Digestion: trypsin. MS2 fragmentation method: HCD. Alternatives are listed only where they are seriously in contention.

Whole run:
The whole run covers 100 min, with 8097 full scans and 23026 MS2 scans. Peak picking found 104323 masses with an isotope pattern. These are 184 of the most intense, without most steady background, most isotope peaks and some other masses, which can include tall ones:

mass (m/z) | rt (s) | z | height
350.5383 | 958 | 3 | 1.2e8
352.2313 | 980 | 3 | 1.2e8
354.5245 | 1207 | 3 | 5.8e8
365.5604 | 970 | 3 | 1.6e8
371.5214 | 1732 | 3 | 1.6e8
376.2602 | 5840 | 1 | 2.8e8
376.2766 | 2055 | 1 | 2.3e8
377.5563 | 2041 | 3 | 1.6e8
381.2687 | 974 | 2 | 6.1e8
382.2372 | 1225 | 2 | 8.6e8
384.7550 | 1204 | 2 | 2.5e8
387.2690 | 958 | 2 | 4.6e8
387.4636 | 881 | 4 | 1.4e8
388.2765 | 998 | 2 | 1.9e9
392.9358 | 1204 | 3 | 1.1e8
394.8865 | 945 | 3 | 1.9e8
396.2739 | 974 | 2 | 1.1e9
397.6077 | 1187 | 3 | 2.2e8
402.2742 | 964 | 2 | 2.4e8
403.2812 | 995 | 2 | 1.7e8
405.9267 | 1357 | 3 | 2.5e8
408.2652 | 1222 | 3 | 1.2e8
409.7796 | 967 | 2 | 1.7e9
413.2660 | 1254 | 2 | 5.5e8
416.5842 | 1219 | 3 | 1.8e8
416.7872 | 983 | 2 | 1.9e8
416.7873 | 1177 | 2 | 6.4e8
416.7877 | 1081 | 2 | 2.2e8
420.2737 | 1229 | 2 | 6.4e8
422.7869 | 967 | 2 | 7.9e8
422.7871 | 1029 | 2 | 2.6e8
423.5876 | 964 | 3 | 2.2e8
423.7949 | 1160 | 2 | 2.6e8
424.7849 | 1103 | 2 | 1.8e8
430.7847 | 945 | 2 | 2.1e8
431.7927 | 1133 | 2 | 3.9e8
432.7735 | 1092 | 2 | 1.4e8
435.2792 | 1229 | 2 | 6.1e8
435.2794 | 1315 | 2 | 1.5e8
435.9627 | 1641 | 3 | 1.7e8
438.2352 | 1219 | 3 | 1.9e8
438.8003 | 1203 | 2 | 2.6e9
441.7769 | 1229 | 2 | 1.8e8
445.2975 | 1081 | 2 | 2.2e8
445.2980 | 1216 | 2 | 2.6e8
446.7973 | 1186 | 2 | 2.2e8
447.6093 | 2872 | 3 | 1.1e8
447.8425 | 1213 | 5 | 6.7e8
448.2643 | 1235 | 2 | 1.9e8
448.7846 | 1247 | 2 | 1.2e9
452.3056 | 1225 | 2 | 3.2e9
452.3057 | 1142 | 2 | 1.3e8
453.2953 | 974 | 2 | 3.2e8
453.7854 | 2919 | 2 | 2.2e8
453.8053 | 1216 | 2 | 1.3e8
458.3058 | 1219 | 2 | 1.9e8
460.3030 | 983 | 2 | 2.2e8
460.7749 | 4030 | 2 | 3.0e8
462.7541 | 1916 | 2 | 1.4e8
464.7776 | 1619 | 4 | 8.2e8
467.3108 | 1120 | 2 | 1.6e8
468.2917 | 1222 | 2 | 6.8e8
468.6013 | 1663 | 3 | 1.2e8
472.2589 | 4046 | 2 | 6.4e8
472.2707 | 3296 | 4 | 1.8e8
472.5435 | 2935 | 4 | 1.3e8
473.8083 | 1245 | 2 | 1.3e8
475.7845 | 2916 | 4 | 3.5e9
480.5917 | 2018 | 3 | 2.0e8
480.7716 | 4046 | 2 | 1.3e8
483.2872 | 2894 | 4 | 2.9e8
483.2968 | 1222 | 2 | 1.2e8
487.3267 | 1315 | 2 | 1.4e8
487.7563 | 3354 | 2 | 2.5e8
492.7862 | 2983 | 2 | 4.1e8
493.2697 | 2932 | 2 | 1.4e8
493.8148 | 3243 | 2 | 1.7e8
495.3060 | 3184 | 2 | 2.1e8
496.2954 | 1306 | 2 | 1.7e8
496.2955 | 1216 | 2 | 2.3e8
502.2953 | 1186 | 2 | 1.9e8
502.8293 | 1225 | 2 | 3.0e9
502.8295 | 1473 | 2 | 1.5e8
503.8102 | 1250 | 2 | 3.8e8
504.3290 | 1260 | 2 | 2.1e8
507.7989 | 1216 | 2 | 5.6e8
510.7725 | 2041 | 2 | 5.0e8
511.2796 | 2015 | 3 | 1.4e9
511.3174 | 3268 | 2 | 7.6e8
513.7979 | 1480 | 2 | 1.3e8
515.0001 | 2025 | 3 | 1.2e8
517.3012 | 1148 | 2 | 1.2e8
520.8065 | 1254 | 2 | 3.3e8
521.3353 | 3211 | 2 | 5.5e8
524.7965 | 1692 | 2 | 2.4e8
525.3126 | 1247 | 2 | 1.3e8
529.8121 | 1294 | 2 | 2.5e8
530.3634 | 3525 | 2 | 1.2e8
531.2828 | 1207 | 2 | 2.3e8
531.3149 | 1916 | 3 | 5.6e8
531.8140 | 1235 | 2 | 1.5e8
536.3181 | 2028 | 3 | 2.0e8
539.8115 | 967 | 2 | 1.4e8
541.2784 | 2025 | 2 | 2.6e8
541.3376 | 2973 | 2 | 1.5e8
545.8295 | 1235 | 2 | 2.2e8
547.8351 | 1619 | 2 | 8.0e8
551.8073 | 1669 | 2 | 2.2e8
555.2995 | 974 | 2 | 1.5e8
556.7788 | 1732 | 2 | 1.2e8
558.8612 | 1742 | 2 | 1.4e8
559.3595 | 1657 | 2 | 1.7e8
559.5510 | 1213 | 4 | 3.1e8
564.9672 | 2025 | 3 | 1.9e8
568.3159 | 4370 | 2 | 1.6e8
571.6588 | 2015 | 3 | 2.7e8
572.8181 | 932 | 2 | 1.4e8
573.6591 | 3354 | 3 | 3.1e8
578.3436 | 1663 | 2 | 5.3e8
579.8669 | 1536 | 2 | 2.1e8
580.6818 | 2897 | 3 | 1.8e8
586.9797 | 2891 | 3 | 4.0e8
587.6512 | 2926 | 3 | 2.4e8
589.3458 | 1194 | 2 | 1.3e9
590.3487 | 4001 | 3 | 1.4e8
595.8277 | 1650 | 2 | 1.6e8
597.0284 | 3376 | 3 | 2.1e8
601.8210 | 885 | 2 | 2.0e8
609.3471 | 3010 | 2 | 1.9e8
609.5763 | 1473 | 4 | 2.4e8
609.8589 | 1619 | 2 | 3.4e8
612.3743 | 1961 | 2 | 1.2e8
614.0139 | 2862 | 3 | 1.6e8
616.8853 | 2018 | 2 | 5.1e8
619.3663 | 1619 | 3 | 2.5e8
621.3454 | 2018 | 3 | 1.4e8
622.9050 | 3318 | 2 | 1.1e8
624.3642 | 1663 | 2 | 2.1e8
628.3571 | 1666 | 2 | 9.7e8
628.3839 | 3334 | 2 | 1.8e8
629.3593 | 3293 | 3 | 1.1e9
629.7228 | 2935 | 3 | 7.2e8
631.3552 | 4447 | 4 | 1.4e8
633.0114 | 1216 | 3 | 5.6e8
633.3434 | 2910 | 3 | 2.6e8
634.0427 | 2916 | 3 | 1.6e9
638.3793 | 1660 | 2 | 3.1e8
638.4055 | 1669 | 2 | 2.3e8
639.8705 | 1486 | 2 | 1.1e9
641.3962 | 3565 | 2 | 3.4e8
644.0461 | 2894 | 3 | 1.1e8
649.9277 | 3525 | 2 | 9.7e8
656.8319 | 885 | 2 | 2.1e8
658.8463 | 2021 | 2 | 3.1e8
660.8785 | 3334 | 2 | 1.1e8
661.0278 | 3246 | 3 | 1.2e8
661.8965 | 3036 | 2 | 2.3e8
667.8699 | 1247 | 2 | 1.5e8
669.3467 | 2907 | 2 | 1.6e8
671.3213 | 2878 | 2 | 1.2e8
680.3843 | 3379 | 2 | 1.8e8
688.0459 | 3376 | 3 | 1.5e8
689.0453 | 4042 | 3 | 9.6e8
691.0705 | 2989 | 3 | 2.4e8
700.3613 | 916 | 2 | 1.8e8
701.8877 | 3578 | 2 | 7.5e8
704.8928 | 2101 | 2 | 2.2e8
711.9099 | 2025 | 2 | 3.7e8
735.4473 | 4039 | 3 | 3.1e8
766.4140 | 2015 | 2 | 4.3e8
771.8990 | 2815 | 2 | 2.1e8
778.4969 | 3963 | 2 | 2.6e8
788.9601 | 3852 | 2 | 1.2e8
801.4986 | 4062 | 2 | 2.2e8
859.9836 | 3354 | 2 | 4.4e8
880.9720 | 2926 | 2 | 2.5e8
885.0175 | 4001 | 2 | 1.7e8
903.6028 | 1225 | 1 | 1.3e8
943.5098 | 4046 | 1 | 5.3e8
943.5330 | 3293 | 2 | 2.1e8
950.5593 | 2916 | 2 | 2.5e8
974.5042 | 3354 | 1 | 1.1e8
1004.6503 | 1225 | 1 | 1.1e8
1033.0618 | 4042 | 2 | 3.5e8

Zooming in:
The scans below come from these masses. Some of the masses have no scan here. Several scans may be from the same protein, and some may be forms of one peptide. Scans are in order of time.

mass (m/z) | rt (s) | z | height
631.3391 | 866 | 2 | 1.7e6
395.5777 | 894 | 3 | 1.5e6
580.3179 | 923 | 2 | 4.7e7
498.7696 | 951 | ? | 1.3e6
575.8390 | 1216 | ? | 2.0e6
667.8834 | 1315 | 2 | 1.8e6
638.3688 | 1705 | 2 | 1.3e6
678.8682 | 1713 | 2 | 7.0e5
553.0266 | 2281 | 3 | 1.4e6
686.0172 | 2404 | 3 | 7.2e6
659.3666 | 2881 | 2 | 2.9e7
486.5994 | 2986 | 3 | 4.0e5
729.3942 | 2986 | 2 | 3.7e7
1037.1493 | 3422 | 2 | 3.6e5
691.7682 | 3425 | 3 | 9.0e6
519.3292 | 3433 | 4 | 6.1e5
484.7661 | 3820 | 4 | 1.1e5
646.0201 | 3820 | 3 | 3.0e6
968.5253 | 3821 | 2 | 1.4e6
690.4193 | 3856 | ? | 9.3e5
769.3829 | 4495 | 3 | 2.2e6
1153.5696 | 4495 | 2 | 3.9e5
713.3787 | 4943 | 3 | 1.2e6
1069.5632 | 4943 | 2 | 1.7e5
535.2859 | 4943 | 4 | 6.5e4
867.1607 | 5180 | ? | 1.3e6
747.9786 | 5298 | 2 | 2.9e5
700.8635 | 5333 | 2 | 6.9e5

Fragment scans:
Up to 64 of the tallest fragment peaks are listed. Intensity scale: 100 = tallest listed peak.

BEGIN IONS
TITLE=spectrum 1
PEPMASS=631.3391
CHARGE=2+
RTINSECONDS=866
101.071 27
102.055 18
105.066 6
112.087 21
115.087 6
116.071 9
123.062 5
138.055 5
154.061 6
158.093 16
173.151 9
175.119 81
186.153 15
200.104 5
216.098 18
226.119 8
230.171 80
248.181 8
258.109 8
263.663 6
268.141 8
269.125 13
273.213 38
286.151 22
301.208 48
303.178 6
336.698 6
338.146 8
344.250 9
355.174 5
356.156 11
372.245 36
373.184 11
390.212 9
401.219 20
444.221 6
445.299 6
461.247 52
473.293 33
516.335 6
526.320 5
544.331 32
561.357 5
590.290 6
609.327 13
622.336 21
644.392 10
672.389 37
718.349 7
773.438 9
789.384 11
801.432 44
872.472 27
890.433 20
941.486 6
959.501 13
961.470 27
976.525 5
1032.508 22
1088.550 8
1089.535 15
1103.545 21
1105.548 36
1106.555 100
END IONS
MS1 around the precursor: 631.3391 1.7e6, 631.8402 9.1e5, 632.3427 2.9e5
Best hit: [TMT6plex]-AATAQEASQR [secure]
Interpreted peaks: 101.071 [immonium Q] | 102.055 [immonium E] | 112.087 [immonium R-NH3] | 158.093 [y1-NH3] | 175.119 [y1] | 200.104 [internal-AQ] | 216.098 [internal-SQ] | 230.171 [intact tag] | 258.109 [internal-QE] | 273.213 [a1] | 286.151 [y2-NH3] | 301.208 [b1] | 303.178 [y2] | 344.250 [a2] | 372.245 [b2] | 373.184 [y3-NH3] | 390.212 [y3] | 444.221 [y4-NH3] | 445.299 [a3] | 461.247 [y4] | 473.293 [b3] | 516.335 [a4] | 526.320 [b4-H2O] | 544.331 [b4] | 590.290 [y5] | 622.336 [p-H2O²⁺] | 644.392 [a5] | 672.389 [b5] | 718.349 [y6] | 773.438 [a6] | 789.384 [y7] | 801.432 [b6] | 872.472 [b7] | 890.433 [y8] | 941.486 [b8-H2O] | 959.501 [b8] | 961.470 [y9]

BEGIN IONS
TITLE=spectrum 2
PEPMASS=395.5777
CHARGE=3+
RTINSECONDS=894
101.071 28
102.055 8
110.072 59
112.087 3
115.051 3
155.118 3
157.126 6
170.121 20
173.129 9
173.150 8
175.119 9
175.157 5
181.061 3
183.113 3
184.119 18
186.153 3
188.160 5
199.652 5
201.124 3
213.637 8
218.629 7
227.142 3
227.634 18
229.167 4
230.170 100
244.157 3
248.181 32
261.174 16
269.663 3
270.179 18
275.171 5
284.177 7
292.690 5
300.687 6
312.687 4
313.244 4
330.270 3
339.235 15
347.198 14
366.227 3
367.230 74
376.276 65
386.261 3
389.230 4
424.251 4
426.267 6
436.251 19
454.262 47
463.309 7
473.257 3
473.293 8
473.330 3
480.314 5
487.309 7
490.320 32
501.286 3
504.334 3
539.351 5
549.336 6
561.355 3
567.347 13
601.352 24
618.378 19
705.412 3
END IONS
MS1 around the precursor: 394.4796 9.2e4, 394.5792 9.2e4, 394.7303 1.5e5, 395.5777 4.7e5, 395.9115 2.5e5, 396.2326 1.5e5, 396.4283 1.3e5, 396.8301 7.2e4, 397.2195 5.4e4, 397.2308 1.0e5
Best hit: [TMT6plex]-HLSGGQK[TMT6plex] [secure]
Interpreted peaks: 101.071 [immonium Q] | 110.072 [immonium H] | 115.051 [internal-GG] | 173.129 [internal-LS-CO] | 183.113 [internal-LS-H2O] | 184.119 [b1²⁺] | 201.124 [internal-LS] | 230.170 [intact tag] | 244.157 [y2-NH3²⁺] | 275.171 [b3-H2O²⁺] | 284.177 [b3²⁺] | 312.687 [b4²⁺] | 339.235 [a1] | 367.230 [b1] | 376.276 [y1] | 480.314 [b2] | 487.309 [y2-NH3] | 504.334 [y2] | 539.351 [a3] | 549.336 [b3-H2O] | 561.355 [y3] | 567.347 [b3] | 601.352 [y4-NH3] | 618.378 [y4] | 705.412 [y5]

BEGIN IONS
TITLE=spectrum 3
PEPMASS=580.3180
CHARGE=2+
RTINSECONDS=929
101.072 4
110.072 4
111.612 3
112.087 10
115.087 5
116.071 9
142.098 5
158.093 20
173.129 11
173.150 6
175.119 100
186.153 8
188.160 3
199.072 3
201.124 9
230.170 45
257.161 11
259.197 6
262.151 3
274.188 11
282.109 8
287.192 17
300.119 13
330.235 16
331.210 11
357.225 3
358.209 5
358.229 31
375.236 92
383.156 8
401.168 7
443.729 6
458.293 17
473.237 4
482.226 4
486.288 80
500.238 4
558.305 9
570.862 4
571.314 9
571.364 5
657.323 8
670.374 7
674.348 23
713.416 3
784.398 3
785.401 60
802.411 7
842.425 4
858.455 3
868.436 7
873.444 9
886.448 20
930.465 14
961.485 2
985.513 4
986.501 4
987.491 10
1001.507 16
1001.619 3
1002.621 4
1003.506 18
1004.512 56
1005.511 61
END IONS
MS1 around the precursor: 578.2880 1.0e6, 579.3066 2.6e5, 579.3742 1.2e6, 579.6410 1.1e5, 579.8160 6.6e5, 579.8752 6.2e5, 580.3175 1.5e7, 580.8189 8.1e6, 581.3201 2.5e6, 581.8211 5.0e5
Best hit: [TMT6plex]-GAQPSDTVR [secure]
Interpreted peaks: 101.072 [immonium Q] | 112.087 [immonium R-NH3] | 158.093 [y1-NH3] | 173.129 [internal-TV-CO] | 175.119 [y1] | 201.124 [internal-TV] | 230.170 [intact tag] | 257.161 [y2-NH3] | 259.197 [a1] | 274.188 [y2] | 282.109 [internal-PSD-H2O] | 287.192 [b1] | 300.119 [internal-PSD] | 330.235 [a2] | 357.225 [y3-H2O] | 358.209 [y3-NH3] | 358.229 [b2] | 375.236 [y3] | 401.168 [internal-PSDT] | 458.293 [a3] | 473.237 [y4-NH3] | 486.288 [b3] | 500.238 [internal-PSDTV] | 571.314 [p-H2O²⁺] | 657.323 [y6-NH3] | 670.374 [b5] | 674.348 [y6] | 784.398 [y7-H2O] | 785.401 [b6] | 802.411 [y7] | 858.455 [a7] | 868.436 [b7-H2O] | 873.444 [y8] | 886.448 [b7] | 985.513 [b8]

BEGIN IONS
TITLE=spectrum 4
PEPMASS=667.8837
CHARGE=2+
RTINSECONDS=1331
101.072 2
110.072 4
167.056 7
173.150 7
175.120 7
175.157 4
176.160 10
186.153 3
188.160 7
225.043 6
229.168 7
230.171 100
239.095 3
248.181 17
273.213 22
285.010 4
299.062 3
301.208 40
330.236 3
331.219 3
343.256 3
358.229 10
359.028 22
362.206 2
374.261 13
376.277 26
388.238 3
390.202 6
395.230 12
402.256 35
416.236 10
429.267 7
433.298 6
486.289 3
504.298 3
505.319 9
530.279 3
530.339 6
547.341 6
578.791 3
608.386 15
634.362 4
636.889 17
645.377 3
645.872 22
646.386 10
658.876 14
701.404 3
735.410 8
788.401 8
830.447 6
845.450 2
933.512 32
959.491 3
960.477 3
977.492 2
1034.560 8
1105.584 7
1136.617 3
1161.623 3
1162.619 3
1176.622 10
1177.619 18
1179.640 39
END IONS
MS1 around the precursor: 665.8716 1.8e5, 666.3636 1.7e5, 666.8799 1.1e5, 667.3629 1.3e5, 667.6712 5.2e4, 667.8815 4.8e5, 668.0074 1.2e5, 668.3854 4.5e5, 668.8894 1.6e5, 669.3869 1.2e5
Best hit: [TMT6plex]-ATPTTEEK[TMT6plex] [secure]
Interpreted peaks: 230.171 [intact tag] | 273.213 [a1] | 301.208 [b1] | 374.261 [a2] | 376.277 [y1] | 402.256 [b2] | 505.319 [y2] | 634.362 [y3] | 658.876 [p-H2O²⁺] | 701.404 [b5] | 735.410 [y4] | 830.447 [b6] | 933.512 [y6] | 959.491 [b7] | 1034.560 [y7]

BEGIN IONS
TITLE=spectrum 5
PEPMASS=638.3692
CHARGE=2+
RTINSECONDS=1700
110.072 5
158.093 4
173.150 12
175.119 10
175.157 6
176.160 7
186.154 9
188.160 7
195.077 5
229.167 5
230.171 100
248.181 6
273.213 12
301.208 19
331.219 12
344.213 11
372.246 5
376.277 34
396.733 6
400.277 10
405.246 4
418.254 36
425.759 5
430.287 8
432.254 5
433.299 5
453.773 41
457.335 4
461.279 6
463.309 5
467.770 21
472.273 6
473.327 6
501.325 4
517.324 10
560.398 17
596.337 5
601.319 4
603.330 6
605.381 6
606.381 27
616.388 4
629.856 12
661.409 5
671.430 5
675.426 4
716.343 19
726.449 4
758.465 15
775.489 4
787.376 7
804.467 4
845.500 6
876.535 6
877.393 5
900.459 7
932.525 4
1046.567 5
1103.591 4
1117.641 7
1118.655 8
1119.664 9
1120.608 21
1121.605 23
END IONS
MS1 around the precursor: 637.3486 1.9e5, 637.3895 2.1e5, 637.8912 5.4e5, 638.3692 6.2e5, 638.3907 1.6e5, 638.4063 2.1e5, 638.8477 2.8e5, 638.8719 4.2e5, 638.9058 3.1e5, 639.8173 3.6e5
Best hit: [TMT6plex]-NQEDALK[TMT6plex] [secure]
Interpreted peaks: 230.171 [intact tag] | 344.213 [b1] | 376.277 [y1] | 472.273 [b2] | 560.398 [y3] | 601.319 [b3] | 629.856 [p-NH3²⁺] | 675.426 [y4] | 716.343 [b4] | 787.376 [b5] | 804.467 [y5] | 900.459 [b6] | 932.525 [y6]

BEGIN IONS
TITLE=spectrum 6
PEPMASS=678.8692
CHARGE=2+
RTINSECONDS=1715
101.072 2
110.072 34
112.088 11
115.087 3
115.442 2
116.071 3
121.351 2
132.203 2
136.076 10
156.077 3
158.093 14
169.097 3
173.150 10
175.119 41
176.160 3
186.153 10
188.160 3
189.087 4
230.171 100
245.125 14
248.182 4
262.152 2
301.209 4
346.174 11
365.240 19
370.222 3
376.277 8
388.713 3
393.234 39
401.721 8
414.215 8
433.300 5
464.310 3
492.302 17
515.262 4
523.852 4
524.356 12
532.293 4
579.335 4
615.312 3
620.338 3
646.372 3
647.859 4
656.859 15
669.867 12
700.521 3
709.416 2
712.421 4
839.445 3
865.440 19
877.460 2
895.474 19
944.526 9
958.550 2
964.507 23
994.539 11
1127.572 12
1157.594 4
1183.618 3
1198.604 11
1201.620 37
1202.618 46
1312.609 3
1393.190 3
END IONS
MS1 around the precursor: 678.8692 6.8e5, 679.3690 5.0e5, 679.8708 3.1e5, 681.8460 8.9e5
Best hit: [TMT6plex]-YVSGTTGVTSR [secure]
Interpreted peaks: 112.088 [immonium R-NH3] | 136.076 [immonium Y] | 158.093 [y1-NH3] | 175.119 [y1] | 230.171 [intact tag] | 245.125 [y2-NH3] | 262.152 [y2] | 346.174 [y3-NH3] | 365.240 [a1] | 393.234 [b1] | 464.310 [a2] | 492.302 [b2] | 579.335 [b3] | 620.338 [y6] | 669.867 [p-H2O²⁺] | 865.440 [y9] | 877.460 [b7-H2O] | 895.474 [b7] | 964.507 [y10] | 994.539 [b8]

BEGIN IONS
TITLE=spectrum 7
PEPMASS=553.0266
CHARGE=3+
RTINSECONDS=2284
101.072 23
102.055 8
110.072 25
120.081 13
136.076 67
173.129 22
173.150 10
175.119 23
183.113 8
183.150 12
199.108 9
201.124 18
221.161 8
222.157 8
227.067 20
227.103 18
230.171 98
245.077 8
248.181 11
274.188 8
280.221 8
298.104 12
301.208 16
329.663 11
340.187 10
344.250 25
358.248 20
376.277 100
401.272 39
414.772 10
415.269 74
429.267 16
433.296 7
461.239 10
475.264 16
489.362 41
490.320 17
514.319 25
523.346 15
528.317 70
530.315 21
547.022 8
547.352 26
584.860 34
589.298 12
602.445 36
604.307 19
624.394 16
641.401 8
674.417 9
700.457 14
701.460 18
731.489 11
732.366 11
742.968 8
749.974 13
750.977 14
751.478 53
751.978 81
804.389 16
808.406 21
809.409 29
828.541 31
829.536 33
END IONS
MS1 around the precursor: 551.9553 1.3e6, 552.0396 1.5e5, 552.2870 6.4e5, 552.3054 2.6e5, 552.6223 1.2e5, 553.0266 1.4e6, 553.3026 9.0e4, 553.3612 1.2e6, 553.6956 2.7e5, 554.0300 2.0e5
Best hit: [TMT6plex]-K[TMT6plex]GANPELIK[TMT6plex] [secure]
Interpreted peaks: 102.055 [immonium E] | 230.171 [intact tag] | 340.187 [internal-PEL] | 358.248 [b3²⁺] | 376.277 [y1] | 414.772 [y5²⁺] | 415.269 [b4²⁺] | 489.362 [y2] | 528.317 [b6²⁺] | 547.022 [p-H2O³⁺] | 547.352 [p-NH3³⁺] | 584.860 [b7²⁺] | 602.445 [y3] | 641.401 [b8²⁺] | 731.489 [y4] | 828.541 [y5] | 829.536 [b4]
Likely co-fragmented peptide: [TMT6plex]-AQTYDLQESNVR/3 at m/z 551.62, with 175.119 [y1] | 274.188 [y2] | 429.267 [b2] | 475.264 [y4] | 530.315 [b3] | 604.307 [y5] | 732.366 [y6] | 808.406 [b5]

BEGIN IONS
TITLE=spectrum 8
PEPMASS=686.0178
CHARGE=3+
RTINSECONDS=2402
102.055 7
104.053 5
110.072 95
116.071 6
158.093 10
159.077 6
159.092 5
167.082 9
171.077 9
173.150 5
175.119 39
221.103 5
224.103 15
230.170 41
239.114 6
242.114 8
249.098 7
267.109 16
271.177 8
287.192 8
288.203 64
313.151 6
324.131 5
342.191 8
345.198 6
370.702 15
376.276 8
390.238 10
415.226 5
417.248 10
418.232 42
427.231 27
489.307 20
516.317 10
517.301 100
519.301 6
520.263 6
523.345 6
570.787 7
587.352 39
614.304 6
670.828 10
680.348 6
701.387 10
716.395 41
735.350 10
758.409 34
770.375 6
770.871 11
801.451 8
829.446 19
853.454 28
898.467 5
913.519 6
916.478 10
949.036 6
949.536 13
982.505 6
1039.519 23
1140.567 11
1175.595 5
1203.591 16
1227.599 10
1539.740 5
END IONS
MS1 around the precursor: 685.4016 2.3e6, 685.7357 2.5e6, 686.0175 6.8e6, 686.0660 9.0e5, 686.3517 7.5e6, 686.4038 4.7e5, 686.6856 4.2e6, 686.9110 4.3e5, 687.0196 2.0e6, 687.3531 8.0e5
Best hit: [TMT6plex]-GMVPSGASTGEHEAVELR [secure]
Interpreted peaks: 102.055 [immonium E] | 104.053 [immonium M] | 110.072 [immonium H] | 158.093 [y1-NH3] | 159.077 [internal-AS] | 175.119 [y1] | 224.103 [internal-PSG-H2O] | 230.170 [intact tag] | 239.114 [internal-EH-CO] | 242.114 [internal-PSG] | 249.098 [internal-EH-H2O] | 267.109 [internal-EH] | 271.177 [y2-NH3] | 287.192 [b1] | 288.203 [y2] | 313.151 [internal-PSGA] | 324.131 [internal-GEH] | 390.238 [a2] | 417.248 [y3] | 418.232 [b2] | 427.231 [y7²⁺] | 489.307 [a3] | 516.317 [y4] | 517.301 [b3] | 520.263 [y9²⁺] | 570.787 [y10²⁺] | 587.352 [y5] | 614.304 [y11²⁺] | 670.828 [b12²⁺] | 680.348 [p-NH3³⁺] | 701.387 [b5] | 716.395 [y6] | 735.350 [b13²⁺] | 758.409 [b6] | 770.375 [y15²⁺] | 770.871 [b14²⁺] | 801.451 [a7] | 829.446 [b7] | 853.454 [y7] | 898.467 [b8-H2O] | 916.478 [b8] | 982.505 [y8] | 1039.519 [y9] | 1140.567 [y10] | 1175.595 [a11] | 1203.591 [b11] | 1227.599 [y11] | 1539.740 [y15]

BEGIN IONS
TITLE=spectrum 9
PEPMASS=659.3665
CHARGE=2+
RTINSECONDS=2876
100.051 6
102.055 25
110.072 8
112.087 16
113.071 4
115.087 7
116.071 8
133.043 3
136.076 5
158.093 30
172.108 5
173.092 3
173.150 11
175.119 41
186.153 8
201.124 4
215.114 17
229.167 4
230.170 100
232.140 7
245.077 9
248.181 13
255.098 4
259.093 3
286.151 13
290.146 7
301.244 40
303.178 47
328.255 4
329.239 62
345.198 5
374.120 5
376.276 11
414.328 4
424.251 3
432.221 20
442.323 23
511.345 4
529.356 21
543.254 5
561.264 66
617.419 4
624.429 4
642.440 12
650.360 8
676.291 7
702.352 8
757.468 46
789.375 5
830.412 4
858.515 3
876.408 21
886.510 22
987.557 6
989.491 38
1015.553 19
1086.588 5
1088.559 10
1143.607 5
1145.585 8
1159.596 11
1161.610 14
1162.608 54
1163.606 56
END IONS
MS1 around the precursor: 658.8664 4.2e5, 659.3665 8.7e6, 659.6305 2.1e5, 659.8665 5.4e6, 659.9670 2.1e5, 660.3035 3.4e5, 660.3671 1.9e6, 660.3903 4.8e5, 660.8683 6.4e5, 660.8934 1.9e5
Best hit: [TMT6plex]-VLSIDEEAGR [secure]
Interpreted peaks: 102.055 [immonium E] | 112.087 [immonium R-NH3] | 158.093 [y1-NH3] | 175.119 [y1] | 201.124 [internal-LS] | 215.114 [y2-NH3] | 230.170 [intact tag] | 232.140 [y2] | 245.077 [internal-DE] | 259.093 [internal-EE] | 286.151 [y3-NH3] | 301.244 [a1] | 303.178 [y3] | 329.239 [b1] | 374.120 [internal-DEE] | 414.328 [a2] | 432.221 [y4] | 442.323 [b2] | 511.345 [b3-H2O] | 529.356 [b3] | 543.254 [y5-H2O] | 561.264 [y5] | 624.429 [b4-H2O] | 642.440 [b4] | 650.360 [p-H2O²⁺] | 676.291 [y6] | 757.468 [b5] | 789.375 [y7] | 858.515 [a6] | 876.408 [y8] | 886.510 [b6] | 987.557 [a7] | 989.491 [y9] | 1015.553 [b7] | 1086.588 [b8] | 1143.607 [b9]

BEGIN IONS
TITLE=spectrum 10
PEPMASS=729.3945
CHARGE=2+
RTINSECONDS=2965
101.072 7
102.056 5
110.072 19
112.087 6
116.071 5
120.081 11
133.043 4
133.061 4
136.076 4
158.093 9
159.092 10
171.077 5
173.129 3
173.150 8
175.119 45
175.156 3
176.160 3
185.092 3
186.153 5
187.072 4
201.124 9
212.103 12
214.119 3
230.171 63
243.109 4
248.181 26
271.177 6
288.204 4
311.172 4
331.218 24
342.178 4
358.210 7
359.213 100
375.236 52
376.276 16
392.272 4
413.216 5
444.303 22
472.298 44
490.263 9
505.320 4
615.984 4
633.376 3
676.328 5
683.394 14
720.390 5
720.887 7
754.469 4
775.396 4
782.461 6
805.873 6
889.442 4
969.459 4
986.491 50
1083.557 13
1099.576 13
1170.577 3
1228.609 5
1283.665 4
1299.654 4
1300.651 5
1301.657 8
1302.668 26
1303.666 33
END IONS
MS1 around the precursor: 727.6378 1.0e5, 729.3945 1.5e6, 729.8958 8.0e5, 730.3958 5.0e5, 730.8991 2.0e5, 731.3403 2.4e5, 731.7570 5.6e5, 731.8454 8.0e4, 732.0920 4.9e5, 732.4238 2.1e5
Best hit: [TMT6plex]-EIPNVGEDSLR [secure]
Interpreted peaks: 102.056 [immonium E] | 112.087 [immonium R-NH3] | 158.093 [y1-NH3] | 173.129 [internal-SL-CO] | 175.119 [y1] | 187.072 [internal-GE] | 201.124 [internal-SL] | 212.103 [internal-PN] | 214.119 [internal-NV] | 230.171 [intact tag] | 271.177 [y2-NH3] | 288.204 [y2] | 311.172 [internal-PNV] | 331.218 [a1] | 358.210 [y3-NH3] | 359.213 [b1] | 375.236 [y3] | 444.303 [a2] | 472.298 [b2] | 490.263 [y4] | 676.328 [y6] | 683.394 [b4] | 720.390 [p-H2O²⁺] | 720.887 [p-NH3²⁺] | 754.469 [a5] | 775.396 [y7] | 782.461 [b5] | 889.442 [y8] | 969.459 [y9-NH3] | 986.491 [y9] | 1083.557 [b8] | 1099.576 [y10] | 1170.577 [b9] | 1283.665 [b10]

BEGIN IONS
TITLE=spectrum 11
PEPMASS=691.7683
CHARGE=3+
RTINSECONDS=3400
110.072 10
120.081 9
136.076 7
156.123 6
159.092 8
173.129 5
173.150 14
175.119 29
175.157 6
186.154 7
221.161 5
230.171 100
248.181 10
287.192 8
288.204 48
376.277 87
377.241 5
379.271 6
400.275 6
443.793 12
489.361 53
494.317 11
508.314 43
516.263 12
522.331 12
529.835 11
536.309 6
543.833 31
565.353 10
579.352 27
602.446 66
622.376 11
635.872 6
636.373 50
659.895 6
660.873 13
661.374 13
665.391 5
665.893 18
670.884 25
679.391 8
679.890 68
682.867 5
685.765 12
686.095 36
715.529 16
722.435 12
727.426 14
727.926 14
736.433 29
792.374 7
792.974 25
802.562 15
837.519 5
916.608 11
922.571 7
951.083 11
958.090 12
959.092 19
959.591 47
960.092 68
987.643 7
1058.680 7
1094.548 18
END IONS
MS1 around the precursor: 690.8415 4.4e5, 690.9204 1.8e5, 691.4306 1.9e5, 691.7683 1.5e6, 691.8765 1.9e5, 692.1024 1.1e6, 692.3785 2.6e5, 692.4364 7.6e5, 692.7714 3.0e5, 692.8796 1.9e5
Best hit: [TMT6plex]-GIK[TMT6plex]EEAANSILIK[TMT6plex] [secure]
Interpreted peaks: 230.171 [intact tag] | 287.192 [b1] | 376.277 [y1] | 379.271 [b3²⁺] | 400.275 [b2] | 443.793 [b4²⁺] | 489.361 [y2] | 508.314 [b5²⁺] | 543.833 [b6²⁺] | 579.352 [b7²⁺] | 602.446 [y3] | 636.373 [b8²⁺] | 670.884 [b9-H2O²⁺] | 679.890 [b9²⁺] | 685.765 [p-H2O³⁺] | 686.095 [p-NH3³⁺] | 715.529 [y4] | 727.426 [b10-H2O²⁺] | 727.926 [b10-H2O²⁺ 13C] | 736.433 [b10²⁺] | 792.974 [b11²⁺] | 802.562 [y5] | 837.519 [y11²⁺] | 916.608 [y6] | 987.643 [y7] | 1058.680 [y8]

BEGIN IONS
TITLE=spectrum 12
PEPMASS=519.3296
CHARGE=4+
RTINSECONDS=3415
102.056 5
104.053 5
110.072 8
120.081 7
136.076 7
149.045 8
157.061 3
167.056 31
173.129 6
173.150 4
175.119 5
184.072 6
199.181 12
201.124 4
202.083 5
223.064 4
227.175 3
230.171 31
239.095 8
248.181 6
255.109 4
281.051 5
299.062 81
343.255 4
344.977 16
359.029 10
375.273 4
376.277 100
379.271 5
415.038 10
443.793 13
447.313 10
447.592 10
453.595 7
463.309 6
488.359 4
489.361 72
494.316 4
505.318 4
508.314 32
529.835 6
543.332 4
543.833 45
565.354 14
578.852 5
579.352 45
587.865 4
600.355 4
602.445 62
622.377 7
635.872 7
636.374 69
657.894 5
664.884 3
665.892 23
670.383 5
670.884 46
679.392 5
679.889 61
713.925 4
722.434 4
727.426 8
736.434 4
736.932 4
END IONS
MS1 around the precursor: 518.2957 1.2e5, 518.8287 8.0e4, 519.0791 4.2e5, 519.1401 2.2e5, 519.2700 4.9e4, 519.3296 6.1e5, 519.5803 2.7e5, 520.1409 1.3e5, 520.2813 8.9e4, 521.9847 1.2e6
Best hit: [TMT6plex]-GIK[TMT6plex]EEAANSILIK[TMT6plex] via the M+1 peak [secure]
Interpreted peaks: 102.056 [immonium E] | 173.129 [internal-SI-CO] | 184.072 [internal-NS-H2O] | 199.181 [internal-IL-CO] | 201.124 [internal-SI] | 202.083 [internal-NS] | 227.175 [internal-IL] | 230.171 [intact tag] | 376.277 [y1] | 379.271 [b3²⁺] | 443.793 [b4²⁺] | 489.361 [y2] | 508.314 [b5²⁺] | 543.833 [b6²⁺] | 579.352 [b7²⁺] | 602.445 [y3] | 636.374 [b8²⁺] | 670.884 [b9-H2O²⁺] | 679.889 [b9²⁺] | 727.426 [b10-H2O²⁺] | 736.434 [b10²⁺] | 736.932 [b10²⁺ 13C]

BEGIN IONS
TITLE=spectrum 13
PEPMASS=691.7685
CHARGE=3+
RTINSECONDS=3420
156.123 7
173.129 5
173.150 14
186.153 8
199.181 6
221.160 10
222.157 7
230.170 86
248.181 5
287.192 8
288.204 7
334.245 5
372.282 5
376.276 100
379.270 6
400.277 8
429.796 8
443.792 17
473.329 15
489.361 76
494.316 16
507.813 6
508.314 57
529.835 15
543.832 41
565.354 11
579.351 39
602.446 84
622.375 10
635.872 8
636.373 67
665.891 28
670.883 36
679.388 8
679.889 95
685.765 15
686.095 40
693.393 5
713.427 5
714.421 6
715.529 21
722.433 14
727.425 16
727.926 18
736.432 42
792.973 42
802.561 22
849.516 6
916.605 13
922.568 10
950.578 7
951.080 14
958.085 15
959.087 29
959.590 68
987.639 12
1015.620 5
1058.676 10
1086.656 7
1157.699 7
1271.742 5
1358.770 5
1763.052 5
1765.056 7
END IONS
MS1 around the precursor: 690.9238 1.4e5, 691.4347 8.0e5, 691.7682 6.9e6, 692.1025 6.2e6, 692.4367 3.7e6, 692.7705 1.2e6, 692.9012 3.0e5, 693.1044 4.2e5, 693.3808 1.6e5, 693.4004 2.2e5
The same precursor as scan 11 and at about the same time. Recurring here: that scan's y1, y2, y3, y4, y5, y6, y7 and y8.
Best hit: [TMT6plex]-GIK[TMT6plex]EEAANSILIK[TMT6plex] [secure]
Interpreted peaks: 230.170 [intact tag] | 287.192 [b1] | 372.282 [a2] | 376.276 [y1] | 379.270 [b3²⁺] | 400.277 [b2] | 443.792 [b4²⁺] | 489.361 [y2] | 508.314 [b5²⁺] | 543.832 [b6²⁺] | 579.351 [b7²⁺] | 602.446 [y3] | 636.373 [b8²⁺] | 670.883 [b9-H2O²⁺] | 679.889 [b9²⁺] | 685.765 [p-H2O³⁺] | 686.095 [p-NH3³⁺] | 715.529 [y4] | 727.425 [b10-H2O²⁺] | 727.926 [b10-H2O²⁺ 13C] | 736.432 [b10²⁺] | 792.973 [b11²⁺] | 802.561 [y5] | 849.516 [b12²⁺] | 916.605 [y6] | 987.639 [y7] | 1015.620 [b5] | 1058.676 [y8] | 1086.656 [b6] | 1157.699 [b7] | 1271.742 [b8] | 1358.770 [b9]

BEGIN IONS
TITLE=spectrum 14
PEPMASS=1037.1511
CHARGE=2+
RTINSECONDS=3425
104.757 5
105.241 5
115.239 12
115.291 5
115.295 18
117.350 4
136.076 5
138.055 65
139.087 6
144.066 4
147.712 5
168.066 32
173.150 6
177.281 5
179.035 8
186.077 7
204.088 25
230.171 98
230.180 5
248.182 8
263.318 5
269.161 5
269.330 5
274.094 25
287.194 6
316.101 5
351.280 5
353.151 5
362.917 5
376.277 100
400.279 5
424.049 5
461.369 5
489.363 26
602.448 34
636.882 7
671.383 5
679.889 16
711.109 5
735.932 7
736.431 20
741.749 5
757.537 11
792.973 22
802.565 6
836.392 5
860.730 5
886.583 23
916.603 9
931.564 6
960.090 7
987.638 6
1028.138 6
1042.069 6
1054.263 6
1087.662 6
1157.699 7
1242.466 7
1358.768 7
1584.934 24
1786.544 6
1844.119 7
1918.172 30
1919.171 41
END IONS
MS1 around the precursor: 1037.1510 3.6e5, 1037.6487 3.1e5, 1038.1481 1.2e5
The same neutral mass as scan 13, in a different charge state and at about the same time. Recurring here: that scan's b10²⁺, b11²⁺, y1, y2, y3, y5, y6 and y7.
Best hit: [TMT6plex]-GIK[TMT6plex]EEAANSILIK[TMT6plex] [secure]
Interpreted peaks: 230.171 [intact tag] | 287.194 [b1] | 376.277 [y1] | 400.279 [b2] | 489.363 [y2] | 602.448 [y3] | 671.383 [b9-NH3²⁺] | 679.889 [b9²⁺] | 736.431 [b10²⁺] | 757.537 [b3] | 792.973 [b11²⁺] | 802.565 [y5] | 886.583 [b4] | 916.603 [y6] | 987.638 [y7] | 1028.138 [p-H2O²⁺] | 1157.699 [b7] | 1358.768 [b9] | 1584.934 [b11]

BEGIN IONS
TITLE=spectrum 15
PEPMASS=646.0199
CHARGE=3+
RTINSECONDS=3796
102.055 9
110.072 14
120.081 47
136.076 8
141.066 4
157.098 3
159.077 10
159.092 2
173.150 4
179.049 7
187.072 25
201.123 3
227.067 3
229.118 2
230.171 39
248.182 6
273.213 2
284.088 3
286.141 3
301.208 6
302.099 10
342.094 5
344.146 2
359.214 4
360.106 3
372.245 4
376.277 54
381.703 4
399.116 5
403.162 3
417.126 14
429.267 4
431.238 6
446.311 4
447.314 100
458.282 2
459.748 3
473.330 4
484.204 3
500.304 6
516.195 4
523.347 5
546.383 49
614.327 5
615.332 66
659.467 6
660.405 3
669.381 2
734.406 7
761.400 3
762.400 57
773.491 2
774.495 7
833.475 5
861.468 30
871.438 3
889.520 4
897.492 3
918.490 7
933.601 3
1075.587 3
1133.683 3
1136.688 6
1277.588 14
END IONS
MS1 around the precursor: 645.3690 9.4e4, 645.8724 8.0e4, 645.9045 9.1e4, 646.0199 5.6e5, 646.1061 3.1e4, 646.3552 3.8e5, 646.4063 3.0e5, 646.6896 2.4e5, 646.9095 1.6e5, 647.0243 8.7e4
Best hit: [TMT6plex]-AAGADFVGEDDLVAK[TMT6plex] [secure]
Interpreted peaks: 102.055 [immonium E] | 120.081 [immonium F] | 157.098 [internal-VG] | 159.077 [internal-AD-CO] | 187.072 [internal-AD] | 201.123 [internal-DL-CO] | 229.118 [internal-DL] | 230.171 [intact tag] | 273.213 [a1] | 284.088 [internal-GED-H2O] | 286.141 [internal-VGE] | 301.208 [b1] | 302.099 [internal-GED] | 342.094 [internal-EDD-H2O] | 344.146 [internal-DDL] | 360.106 [internal-EDD] | 372.245 [b2] | 376.277 [y1] | 417.126 [internal-GEDD] | 429.267 [b3] | 447.314 [y2] | 500.304 [b4] | 546.383 [y3] | 615.332 [b5] | 659.467 [y4] | 734.406 [a6] | 762.400 [b6] | 774.495 [y5] | 833.475 [a7] | 861.468 [b7] | 889.520 [y6] | 918.490 [b8] | 1075.587 [y8] | 1277.588 [b11]

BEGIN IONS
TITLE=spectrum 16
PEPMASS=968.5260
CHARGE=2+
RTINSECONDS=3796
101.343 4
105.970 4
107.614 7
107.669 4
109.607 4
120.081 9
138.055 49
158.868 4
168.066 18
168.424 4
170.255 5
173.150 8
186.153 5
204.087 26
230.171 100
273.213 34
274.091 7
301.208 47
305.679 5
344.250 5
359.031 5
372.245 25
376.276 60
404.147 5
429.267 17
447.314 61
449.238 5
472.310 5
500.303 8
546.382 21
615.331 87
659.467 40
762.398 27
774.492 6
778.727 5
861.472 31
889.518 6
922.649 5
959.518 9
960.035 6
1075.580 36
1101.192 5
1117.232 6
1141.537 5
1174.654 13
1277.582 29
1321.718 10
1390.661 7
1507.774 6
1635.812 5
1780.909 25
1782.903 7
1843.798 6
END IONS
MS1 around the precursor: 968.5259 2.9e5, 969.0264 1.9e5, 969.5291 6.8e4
The same neutral mass as scan 15, in a different charge state and at about the same time. The peaks in common include that scan's b11, y1, y2, y3, y4, y5, y6 and y8.
Best hit: [TMT6plex]-AAGADFVGEDDLVAK[TMT6plex] [secure]
Interpreted peaks: 120.081 [immonium F] | 230.171 [intact tag] | 273.213 [a1] | 301.208 [b1] | 344.250 [a2] | 372.245 [b2] | 376.276 [y1] | 429.267 [b3] | 447.314 [y2] | 472.310 [a4] | 500.303 [b4] | 546.382 [y3] | 615.331 [b5] | 659.467 [y4] | 762.398 [b6] | 774.492 [y5] | 861.472 [b7] | 889.518 [y6] | 959.518 [p-H2O²⁺] | 1075.580 [y8] | 1174.654 [y9] | 1277.582 [b11] | 1321.718 [y10] | 1390.661 [b12] | 1507.774 [y12]

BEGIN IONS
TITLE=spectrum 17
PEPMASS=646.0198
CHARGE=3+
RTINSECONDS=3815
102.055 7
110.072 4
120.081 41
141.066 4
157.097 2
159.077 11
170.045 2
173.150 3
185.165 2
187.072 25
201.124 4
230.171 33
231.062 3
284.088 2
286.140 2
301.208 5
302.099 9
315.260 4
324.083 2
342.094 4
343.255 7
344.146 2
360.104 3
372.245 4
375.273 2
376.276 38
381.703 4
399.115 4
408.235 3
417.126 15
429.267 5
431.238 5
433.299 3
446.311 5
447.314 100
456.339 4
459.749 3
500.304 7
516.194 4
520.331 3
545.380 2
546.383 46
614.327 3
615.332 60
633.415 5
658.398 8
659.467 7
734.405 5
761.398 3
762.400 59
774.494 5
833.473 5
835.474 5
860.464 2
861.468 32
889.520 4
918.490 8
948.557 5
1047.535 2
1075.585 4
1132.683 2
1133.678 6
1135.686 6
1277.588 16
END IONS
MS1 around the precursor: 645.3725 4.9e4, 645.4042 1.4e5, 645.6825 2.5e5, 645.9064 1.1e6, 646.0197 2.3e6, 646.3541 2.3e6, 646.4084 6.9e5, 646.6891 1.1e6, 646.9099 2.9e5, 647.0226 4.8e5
The same neutral mass as scan 16, in a different charge state and at about the same time. Recurring here: that scan's b11, y1, y2, y3, y4, y5, y6 and y8.
Best hit: [TMT6plex]-AAGADFVGEDDLVAK[TMT6plex] [secure]
Interpreted peaks: 102.055 [immonium E] | 120.081 [immonium F] | 157.097 [internal-VG] | 159.077 [internal-AD-CO] | 187.072 [internal-AD] | 230.171 [intact tag] | 231.062 [internal-DD] | 284.088 [internal-GED-H2O] | 286.140 [internal-VGE] | 301.208 [b1] | 302.099 [internal-GED] | 342.094 [internal-EDD-H2O] | 344.146 [internal-DDL] | 360.104 [internal-EDD] | 372.245 [b2] | 376.276 [y1] | 417.126 [internal-GEDD] | 429.267 [b3] | 447.314 [y2] | 500.304 [b4] | 546.383 [y3] | 615.332 [b5] | 659.467 [y4] | 734.405 [a6] | 762.400 [b6] | 774.494 [y5] | 833.473 [a7] | 861.468 [b7] | 889.520 [y6] | 918.490 [b8] | 1047.535 [b9] | 1075.585 [y8] | 1277.588 [b11]

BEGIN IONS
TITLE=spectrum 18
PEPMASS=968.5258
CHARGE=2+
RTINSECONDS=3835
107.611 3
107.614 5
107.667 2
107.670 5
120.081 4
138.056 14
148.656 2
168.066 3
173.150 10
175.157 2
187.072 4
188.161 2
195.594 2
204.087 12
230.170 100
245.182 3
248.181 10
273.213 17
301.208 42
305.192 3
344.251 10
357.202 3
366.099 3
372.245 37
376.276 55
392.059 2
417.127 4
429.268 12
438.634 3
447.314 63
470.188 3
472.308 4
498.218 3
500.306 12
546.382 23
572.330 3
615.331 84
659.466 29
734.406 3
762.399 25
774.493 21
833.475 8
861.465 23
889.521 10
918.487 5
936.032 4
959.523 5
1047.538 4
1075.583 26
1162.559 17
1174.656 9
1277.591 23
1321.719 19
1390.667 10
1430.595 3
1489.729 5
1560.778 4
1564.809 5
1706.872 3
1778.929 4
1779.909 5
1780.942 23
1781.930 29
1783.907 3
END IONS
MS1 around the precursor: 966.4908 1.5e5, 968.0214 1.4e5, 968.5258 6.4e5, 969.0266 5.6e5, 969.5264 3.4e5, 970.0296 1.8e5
Same precursor as scan 16. The peaks in common include that scan's y2, y3, y4, y5, y6, y8, y9 and y10.
Best hit: [TMT6plex]-AAGADFVGEDDLVAK[TMT6plex] [secure]
Interpreted peaks: 120.081 [immonium F] | 187.072 [internal-AD] | 230.170 [intact tag] | 273.213 [a1] | 301.208 [b1] | 344.251 [a2] | 372.245 [b2] | 376.276 [y1] | 417.127 [internal-GEDD] | 429.268 [b3] | 447.314 [y2] | 472.308 [a4] | 500.306 [b4] | 546.382 [y3] | 615.331 [b5] | 659.466 [y4] | 734.406 [a6] | 762.399 [b6] | 774.493 [y5] | 833.475 [a7] | 861.465 [b7] | 889.521 [y6] | 918.487 [b8] | 959.523 [p-H2O²⁺] | 1047.538 [b9] | 1075.583 [y8] | 1162.559 [b10] | 1174.656 [y9] | 1277.591 [b11] | 1321.719 [y10] | 1390.667 [b12] | 1489.729 [b13] | 1560.778 [b14] | 1564.809 [y13]

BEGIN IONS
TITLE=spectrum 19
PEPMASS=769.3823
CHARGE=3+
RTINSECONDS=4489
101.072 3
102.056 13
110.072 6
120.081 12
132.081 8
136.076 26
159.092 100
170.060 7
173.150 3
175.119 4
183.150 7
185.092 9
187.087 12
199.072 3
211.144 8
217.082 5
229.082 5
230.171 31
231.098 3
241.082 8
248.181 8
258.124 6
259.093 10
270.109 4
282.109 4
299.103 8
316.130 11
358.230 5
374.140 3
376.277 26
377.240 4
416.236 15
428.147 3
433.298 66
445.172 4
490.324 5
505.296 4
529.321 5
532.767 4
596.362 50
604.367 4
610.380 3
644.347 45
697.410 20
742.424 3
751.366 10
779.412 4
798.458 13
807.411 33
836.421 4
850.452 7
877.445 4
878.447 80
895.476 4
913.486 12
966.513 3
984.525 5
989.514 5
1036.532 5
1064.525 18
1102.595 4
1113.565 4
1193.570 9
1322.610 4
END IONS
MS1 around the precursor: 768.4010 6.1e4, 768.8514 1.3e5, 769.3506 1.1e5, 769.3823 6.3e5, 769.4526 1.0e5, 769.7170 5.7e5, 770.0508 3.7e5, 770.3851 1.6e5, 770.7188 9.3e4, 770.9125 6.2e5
Best hit: [TMT6plex]-ADIDYAWEEADTTYGK[TMT6plex] [secure]
Interpreted peaks: 102.056 [immonium E] | 136.076 [immonium Y] | 159.092 [immonium W] | 199.072 [internal-DT-H2O] | 217.082 [internal-DT] | 230.171 [intact tag] | 231.098 [internal-EE-CO] | 241.082 [internal-EE-H2O] | 258.124 [internal-AW] | 259.093 [internal-EE] | 316.130 [internal-WE] | 376.277 [y1] | 416.236 [b2] | 433.298 [y2] | 445.172 [internal-WEE] | 529.321 [b3] | 596.362 [y3] | 644.347 [b4] | 697.410 [y4] | 779.412 [a5] | 798.458 [y5] | 807.411 [b5] | 850.452 [a6] | 878.447 [b6] | 895.476 [y6-H2O] | 913.486 [y6] | 966.513 [y7-H2O] | 984.525 [y7] | 1036.532 [a7] | 1064.525 [b7] | 1113.565 [y8] | 1193.570 [b8] | 1322.610 [b9]

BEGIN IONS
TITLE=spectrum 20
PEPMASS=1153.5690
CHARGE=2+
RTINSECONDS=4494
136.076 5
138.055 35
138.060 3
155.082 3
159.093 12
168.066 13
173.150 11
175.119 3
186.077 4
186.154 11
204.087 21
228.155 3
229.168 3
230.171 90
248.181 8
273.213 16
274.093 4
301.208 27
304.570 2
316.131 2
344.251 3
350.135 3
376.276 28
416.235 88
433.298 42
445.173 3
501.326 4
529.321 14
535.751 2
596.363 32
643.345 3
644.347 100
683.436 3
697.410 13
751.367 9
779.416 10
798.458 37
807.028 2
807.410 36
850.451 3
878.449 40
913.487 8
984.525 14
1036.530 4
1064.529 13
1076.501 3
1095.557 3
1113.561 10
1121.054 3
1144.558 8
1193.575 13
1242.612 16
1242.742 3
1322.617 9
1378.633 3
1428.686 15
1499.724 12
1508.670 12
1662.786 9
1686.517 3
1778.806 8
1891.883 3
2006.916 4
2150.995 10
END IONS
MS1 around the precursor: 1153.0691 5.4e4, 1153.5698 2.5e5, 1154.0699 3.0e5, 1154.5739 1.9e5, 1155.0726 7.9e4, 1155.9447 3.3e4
Same neutral mass as scan 19, at another charge and at about the same time. Shared peaks include scan 19's y1, y2, y3, y4, y5, y6, y7 and y8.
Best hit: [TMT6plex]-ADIDYAWEEADTTYGK[TMT6plex] [secure]
Interpreted peaks: 136.076 [immonium Y] | 159.093 [immonium W] | 230.171 [intact tag] | 273.213 [a1] | 301.208 [b1] | 316.131 [internal-WE] | 350.135 [internal-DYA] | 376.276 [y1] | 416.235 [b2] | 433.298 [y2] | 445.173 [internal-WEE] | 501.326 [a3] | 529.321 [b3] | 596.363 [y3] | 644.347 [b4] | 697.410 [y4] | 779.416 [a5] | 798.458 [y5] | 807.410 [b5] | 850.451 [a6] | 878.449 [b6] | 913.487 [y6] | 984.525 [y7] | 1036.530 [a7] | 1064.529 [b7] | 1095.557 [y8-H2O] | 1113.561 [y8] | 1144.558 [p-H2O²⁺] | 1193.575 [b8] | 1242.612 [y9] | 1322.617 [b9] | 1428.686 [y10] | 1499.724 [y11] | 1508.670 [b11] | 1662.786 [y12]

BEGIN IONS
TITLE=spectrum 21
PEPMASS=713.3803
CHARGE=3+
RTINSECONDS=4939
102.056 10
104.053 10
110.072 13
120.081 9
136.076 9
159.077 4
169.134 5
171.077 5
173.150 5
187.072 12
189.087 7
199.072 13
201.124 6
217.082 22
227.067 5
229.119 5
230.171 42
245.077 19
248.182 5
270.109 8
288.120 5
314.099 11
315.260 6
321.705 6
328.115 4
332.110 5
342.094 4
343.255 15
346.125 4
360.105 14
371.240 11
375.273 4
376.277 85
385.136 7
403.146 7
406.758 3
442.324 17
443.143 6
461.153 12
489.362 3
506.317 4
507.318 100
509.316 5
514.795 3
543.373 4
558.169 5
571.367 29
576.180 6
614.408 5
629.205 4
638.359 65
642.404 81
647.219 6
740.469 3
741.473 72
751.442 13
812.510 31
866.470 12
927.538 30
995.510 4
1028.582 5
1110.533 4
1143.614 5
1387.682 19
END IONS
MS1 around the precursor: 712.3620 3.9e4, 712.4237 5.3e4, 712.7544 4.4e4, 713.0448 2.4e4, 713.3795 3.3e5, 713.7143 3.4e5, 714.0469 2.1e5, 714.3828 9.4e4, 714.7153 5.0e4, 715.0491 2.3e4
Best hit: [TMT6plex]-LVEAVADTDEDLMMK[TMT6plex] [secure]
Interpreted peaks: 102.056 [immonium E] | 104.053 [immonium M] | 159.077 [internal-AD-CO] | 187.072 [internal-AD] | 189.087 [internal-DT-CO] | 199.072 [internal-DT-H2O] | 201.124 [internal-VE-CO] | 217.082 [internal-DT] | 227.067 [internal-DE-H2O] | 229.119 [internal-VE] | 230.171 [intact tag] | 245.077 [internal-DE] | 270.109 [internal-ADT-H2O] | 288.120 [internal-ADT] | 314.099 [internal-DTD-H2O] | 315.260 [a1] | 328.115 [internal-TDE-H2O] | 332.110 [internal-DTD] | 342.094 [internal-DED-H2O] | 343.255 [b1] | 346.125 [internal-TDE] | 360.105 [internal-DED] | 376.277 [y1] | 403.146 [internal-ADTD] | 442.324 [b2] | 461.153 [internal-DTDE] | 507.318 [y2] | 543.373 [a3] | 571.367 [b3] | 614.408 [a4] | 638.359 [y3] | 642.404 [b4] | 741.473 [b5] | 751.442 [y4] | 812.510 [b6] | 866.470 [y5] | 927.538 [b7] | 995.510 [y6] | 1028.582 [b8] | 1110.533 [y7] | 1143.614 [b9] | 1387.682 [b11]

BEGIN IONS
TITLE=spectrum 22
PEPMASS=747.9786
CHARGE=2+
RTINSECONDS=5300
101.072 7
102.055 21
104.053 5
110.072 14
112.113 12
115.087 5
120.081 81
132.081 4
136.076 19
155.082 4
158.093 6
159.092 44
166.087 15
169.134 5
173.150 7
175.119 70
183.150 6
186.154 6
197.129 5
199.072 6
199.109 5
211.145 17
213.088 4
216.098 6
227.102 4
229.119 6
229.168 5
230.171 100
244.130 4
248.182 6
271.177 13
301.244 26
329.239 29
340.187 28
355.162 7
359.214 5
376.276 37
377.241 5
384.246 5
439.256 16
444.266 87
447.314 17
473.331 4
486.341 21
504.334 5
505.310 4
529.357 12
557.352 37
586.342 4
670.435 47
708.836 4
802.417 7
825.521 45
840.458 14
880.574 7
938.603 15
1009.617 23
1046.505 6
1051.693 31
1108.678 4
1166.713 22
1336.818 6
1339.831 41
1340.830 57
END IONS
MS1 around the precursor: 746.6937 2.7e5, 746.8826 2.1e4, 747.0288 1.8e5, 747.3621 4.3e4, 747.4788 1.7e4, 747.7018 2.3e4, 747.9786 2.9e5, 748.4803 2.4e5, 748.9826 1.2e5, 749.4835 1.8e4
Best hit: [TMT6plex]-VDIIPLEVVLR [secure]
Interpreted peaks: 102.055 [immonium E] | 158.093 [y1-NH3] | 175.119 [y1] | 183.150 [internal-IP-CO] | 211.145 [internal-IP] | 229.119 [internal-DI] | 230.171 [intact tag] | 271.177 [y2-NH3] | 301.244 [a1] | 329.239 [b1] | 340.187 [internal-PLE] | 439.256 [internal-DIIP] | 444.266 [b2] | 486.341 [y4] | 529.357 [a3] | 557.352 [b3] | 670.435 [b4] | 825.521 [y7] | 880.574 [b6] | 938.603 [y8] | 1009.617 [b7] | 1051.693 [y9] | 1108.678 [b8] | 1166.713 [y10]

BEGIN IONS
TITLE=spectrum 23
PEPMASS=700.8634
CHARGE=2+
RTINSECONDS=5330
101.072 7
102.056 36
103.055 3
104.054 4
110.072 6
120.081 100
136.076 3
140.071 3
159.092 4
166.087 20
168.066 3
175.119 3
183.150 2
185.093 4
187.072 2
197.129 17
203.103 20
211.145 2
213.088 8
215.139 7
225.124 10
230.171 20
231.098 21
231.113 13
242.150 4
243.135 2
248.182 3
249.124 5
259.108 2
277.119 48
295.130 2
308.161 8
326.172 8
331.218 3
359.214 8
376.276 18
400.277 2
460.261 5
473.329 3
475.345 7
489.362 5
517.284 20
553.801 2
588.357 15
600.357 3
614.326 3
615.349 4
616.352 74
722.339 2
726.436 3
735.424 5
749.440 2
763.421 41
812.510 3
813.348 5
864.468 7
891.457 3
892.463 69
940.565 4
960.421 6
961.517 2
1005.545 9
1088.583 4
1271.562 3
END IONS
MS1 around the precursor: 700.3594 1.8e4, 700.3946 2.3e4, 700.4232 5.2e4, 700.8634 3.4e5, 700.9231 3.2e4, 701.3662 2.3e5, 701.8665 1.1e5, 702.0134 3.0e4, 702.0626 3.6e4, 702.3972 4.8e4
Best hit: [TMT6plex]-ETGVFELTEF [secure]
Interpreted peaks: 102.056 [immonium E] | 120.081 [immonium F] | 166.087 [y1] | 197.129 [internal-LT-H2O] | 203.103 [internal-TE-CO] | 213.088 [internal-TE-H2O] | 215.139 [internal-LT] | 225.124 [internal-EL-H2O] | 230.171 [intact tag] | 231.098 [internal-TE] | 243.135 [internal-EL] | 277.119 [y2-H2O] | 295.130 [y2] | 331.218 [a1] | 359.214 [b1] | 460.261 [b2] | 517.284 [b3] | 588.357 [a4] | 616.352 [b4] | 735.424 [a5] | 763.421 [b5] | 864.468 [a6] | 892.463 [b6] | 1005.545 [b7] | 1088.583 [b8-H2O]

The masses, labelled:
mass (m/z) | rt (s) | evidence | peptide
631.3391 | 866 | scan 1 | [TMT6plex]-AATAQEASQR
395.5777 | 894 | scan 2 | [TMT6plex]-HLSGGQK[TMT6plex]
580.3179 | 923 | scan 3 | [TMT6plex]-GAQPSDTVR
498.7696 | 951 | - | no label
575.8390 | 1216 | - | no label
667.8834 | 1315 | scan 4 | [TMT6plex]-ATPTTEEK[TMT6plex]
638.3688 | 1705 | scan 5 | [TMT6plex]-NQEDALK[TMT6plex]
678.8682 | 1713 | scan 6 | [TMT6plex]-YVSGTTGVTSR
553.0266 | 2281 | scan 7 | [TMT6plex]-K[TMT6plex]GANPELIK[TMT6plex]
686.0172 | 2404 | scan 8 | [TMT6plex]-GMVPSGASTGEHEAVELR
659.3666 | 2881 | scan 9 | [TMT6plex]-VLSIDEEAGR
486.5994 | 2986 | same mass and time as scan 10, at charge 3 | [TMT6plex]-EIPNVGEDSLR
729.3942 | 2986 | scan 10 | [TMT6plex]-EIPNVGEDSLR
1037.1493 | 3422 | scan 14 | [TMT6plex]-GIK[TMT6plex]EEAANSILIK[TMT6plex]
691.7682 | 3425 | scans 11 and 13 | [TMT6plex]-GIK[TMT6plex]EEAANSILIK[TMT6plex]
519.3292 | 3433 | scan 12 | [TMT6plex]-GIK[TMT6plex]EEAANSILIK[TMT6plex] via the M+1 peak
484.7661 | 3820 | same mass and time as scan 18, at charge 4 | [TMT6plex]-AAGADFVGEDDLVAK[TMT6plex]
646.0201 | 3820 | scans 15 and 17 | [TMT6plex]-AAGADFVGEDDLVAK[TMT6plex]
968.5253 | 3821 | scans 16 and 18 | [TMT6plex]-AAGADFVGEDDLVAK[TMT6plex]
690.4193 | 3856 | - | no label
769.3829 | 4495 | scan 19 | [TMT6plex]-ADIDYAWEEADTTYGK[TMT6plex]
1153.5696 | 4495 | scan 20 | [TMT6plex]-ADIDYAWEEADTTYGK[TMT6plex]
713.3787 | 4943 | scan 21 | [TMT6plex]-LVEAVADTDEDLMMK[TMT6plex]
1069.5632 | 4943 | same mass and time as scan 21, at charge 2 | [TMT6plex]-LVEAVADTDEDLMMK[TMT6plex]
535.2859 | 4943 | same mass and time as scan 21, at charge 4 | [TMT6plex]-LVEAVADTDEDLMMK[TMT6plex]
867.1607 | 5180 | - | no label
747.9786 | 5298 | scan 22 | [TMT6plex]-VDIIPLEVVLR
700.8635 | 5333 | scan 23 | [TMT6plex]-ETGVFELTEF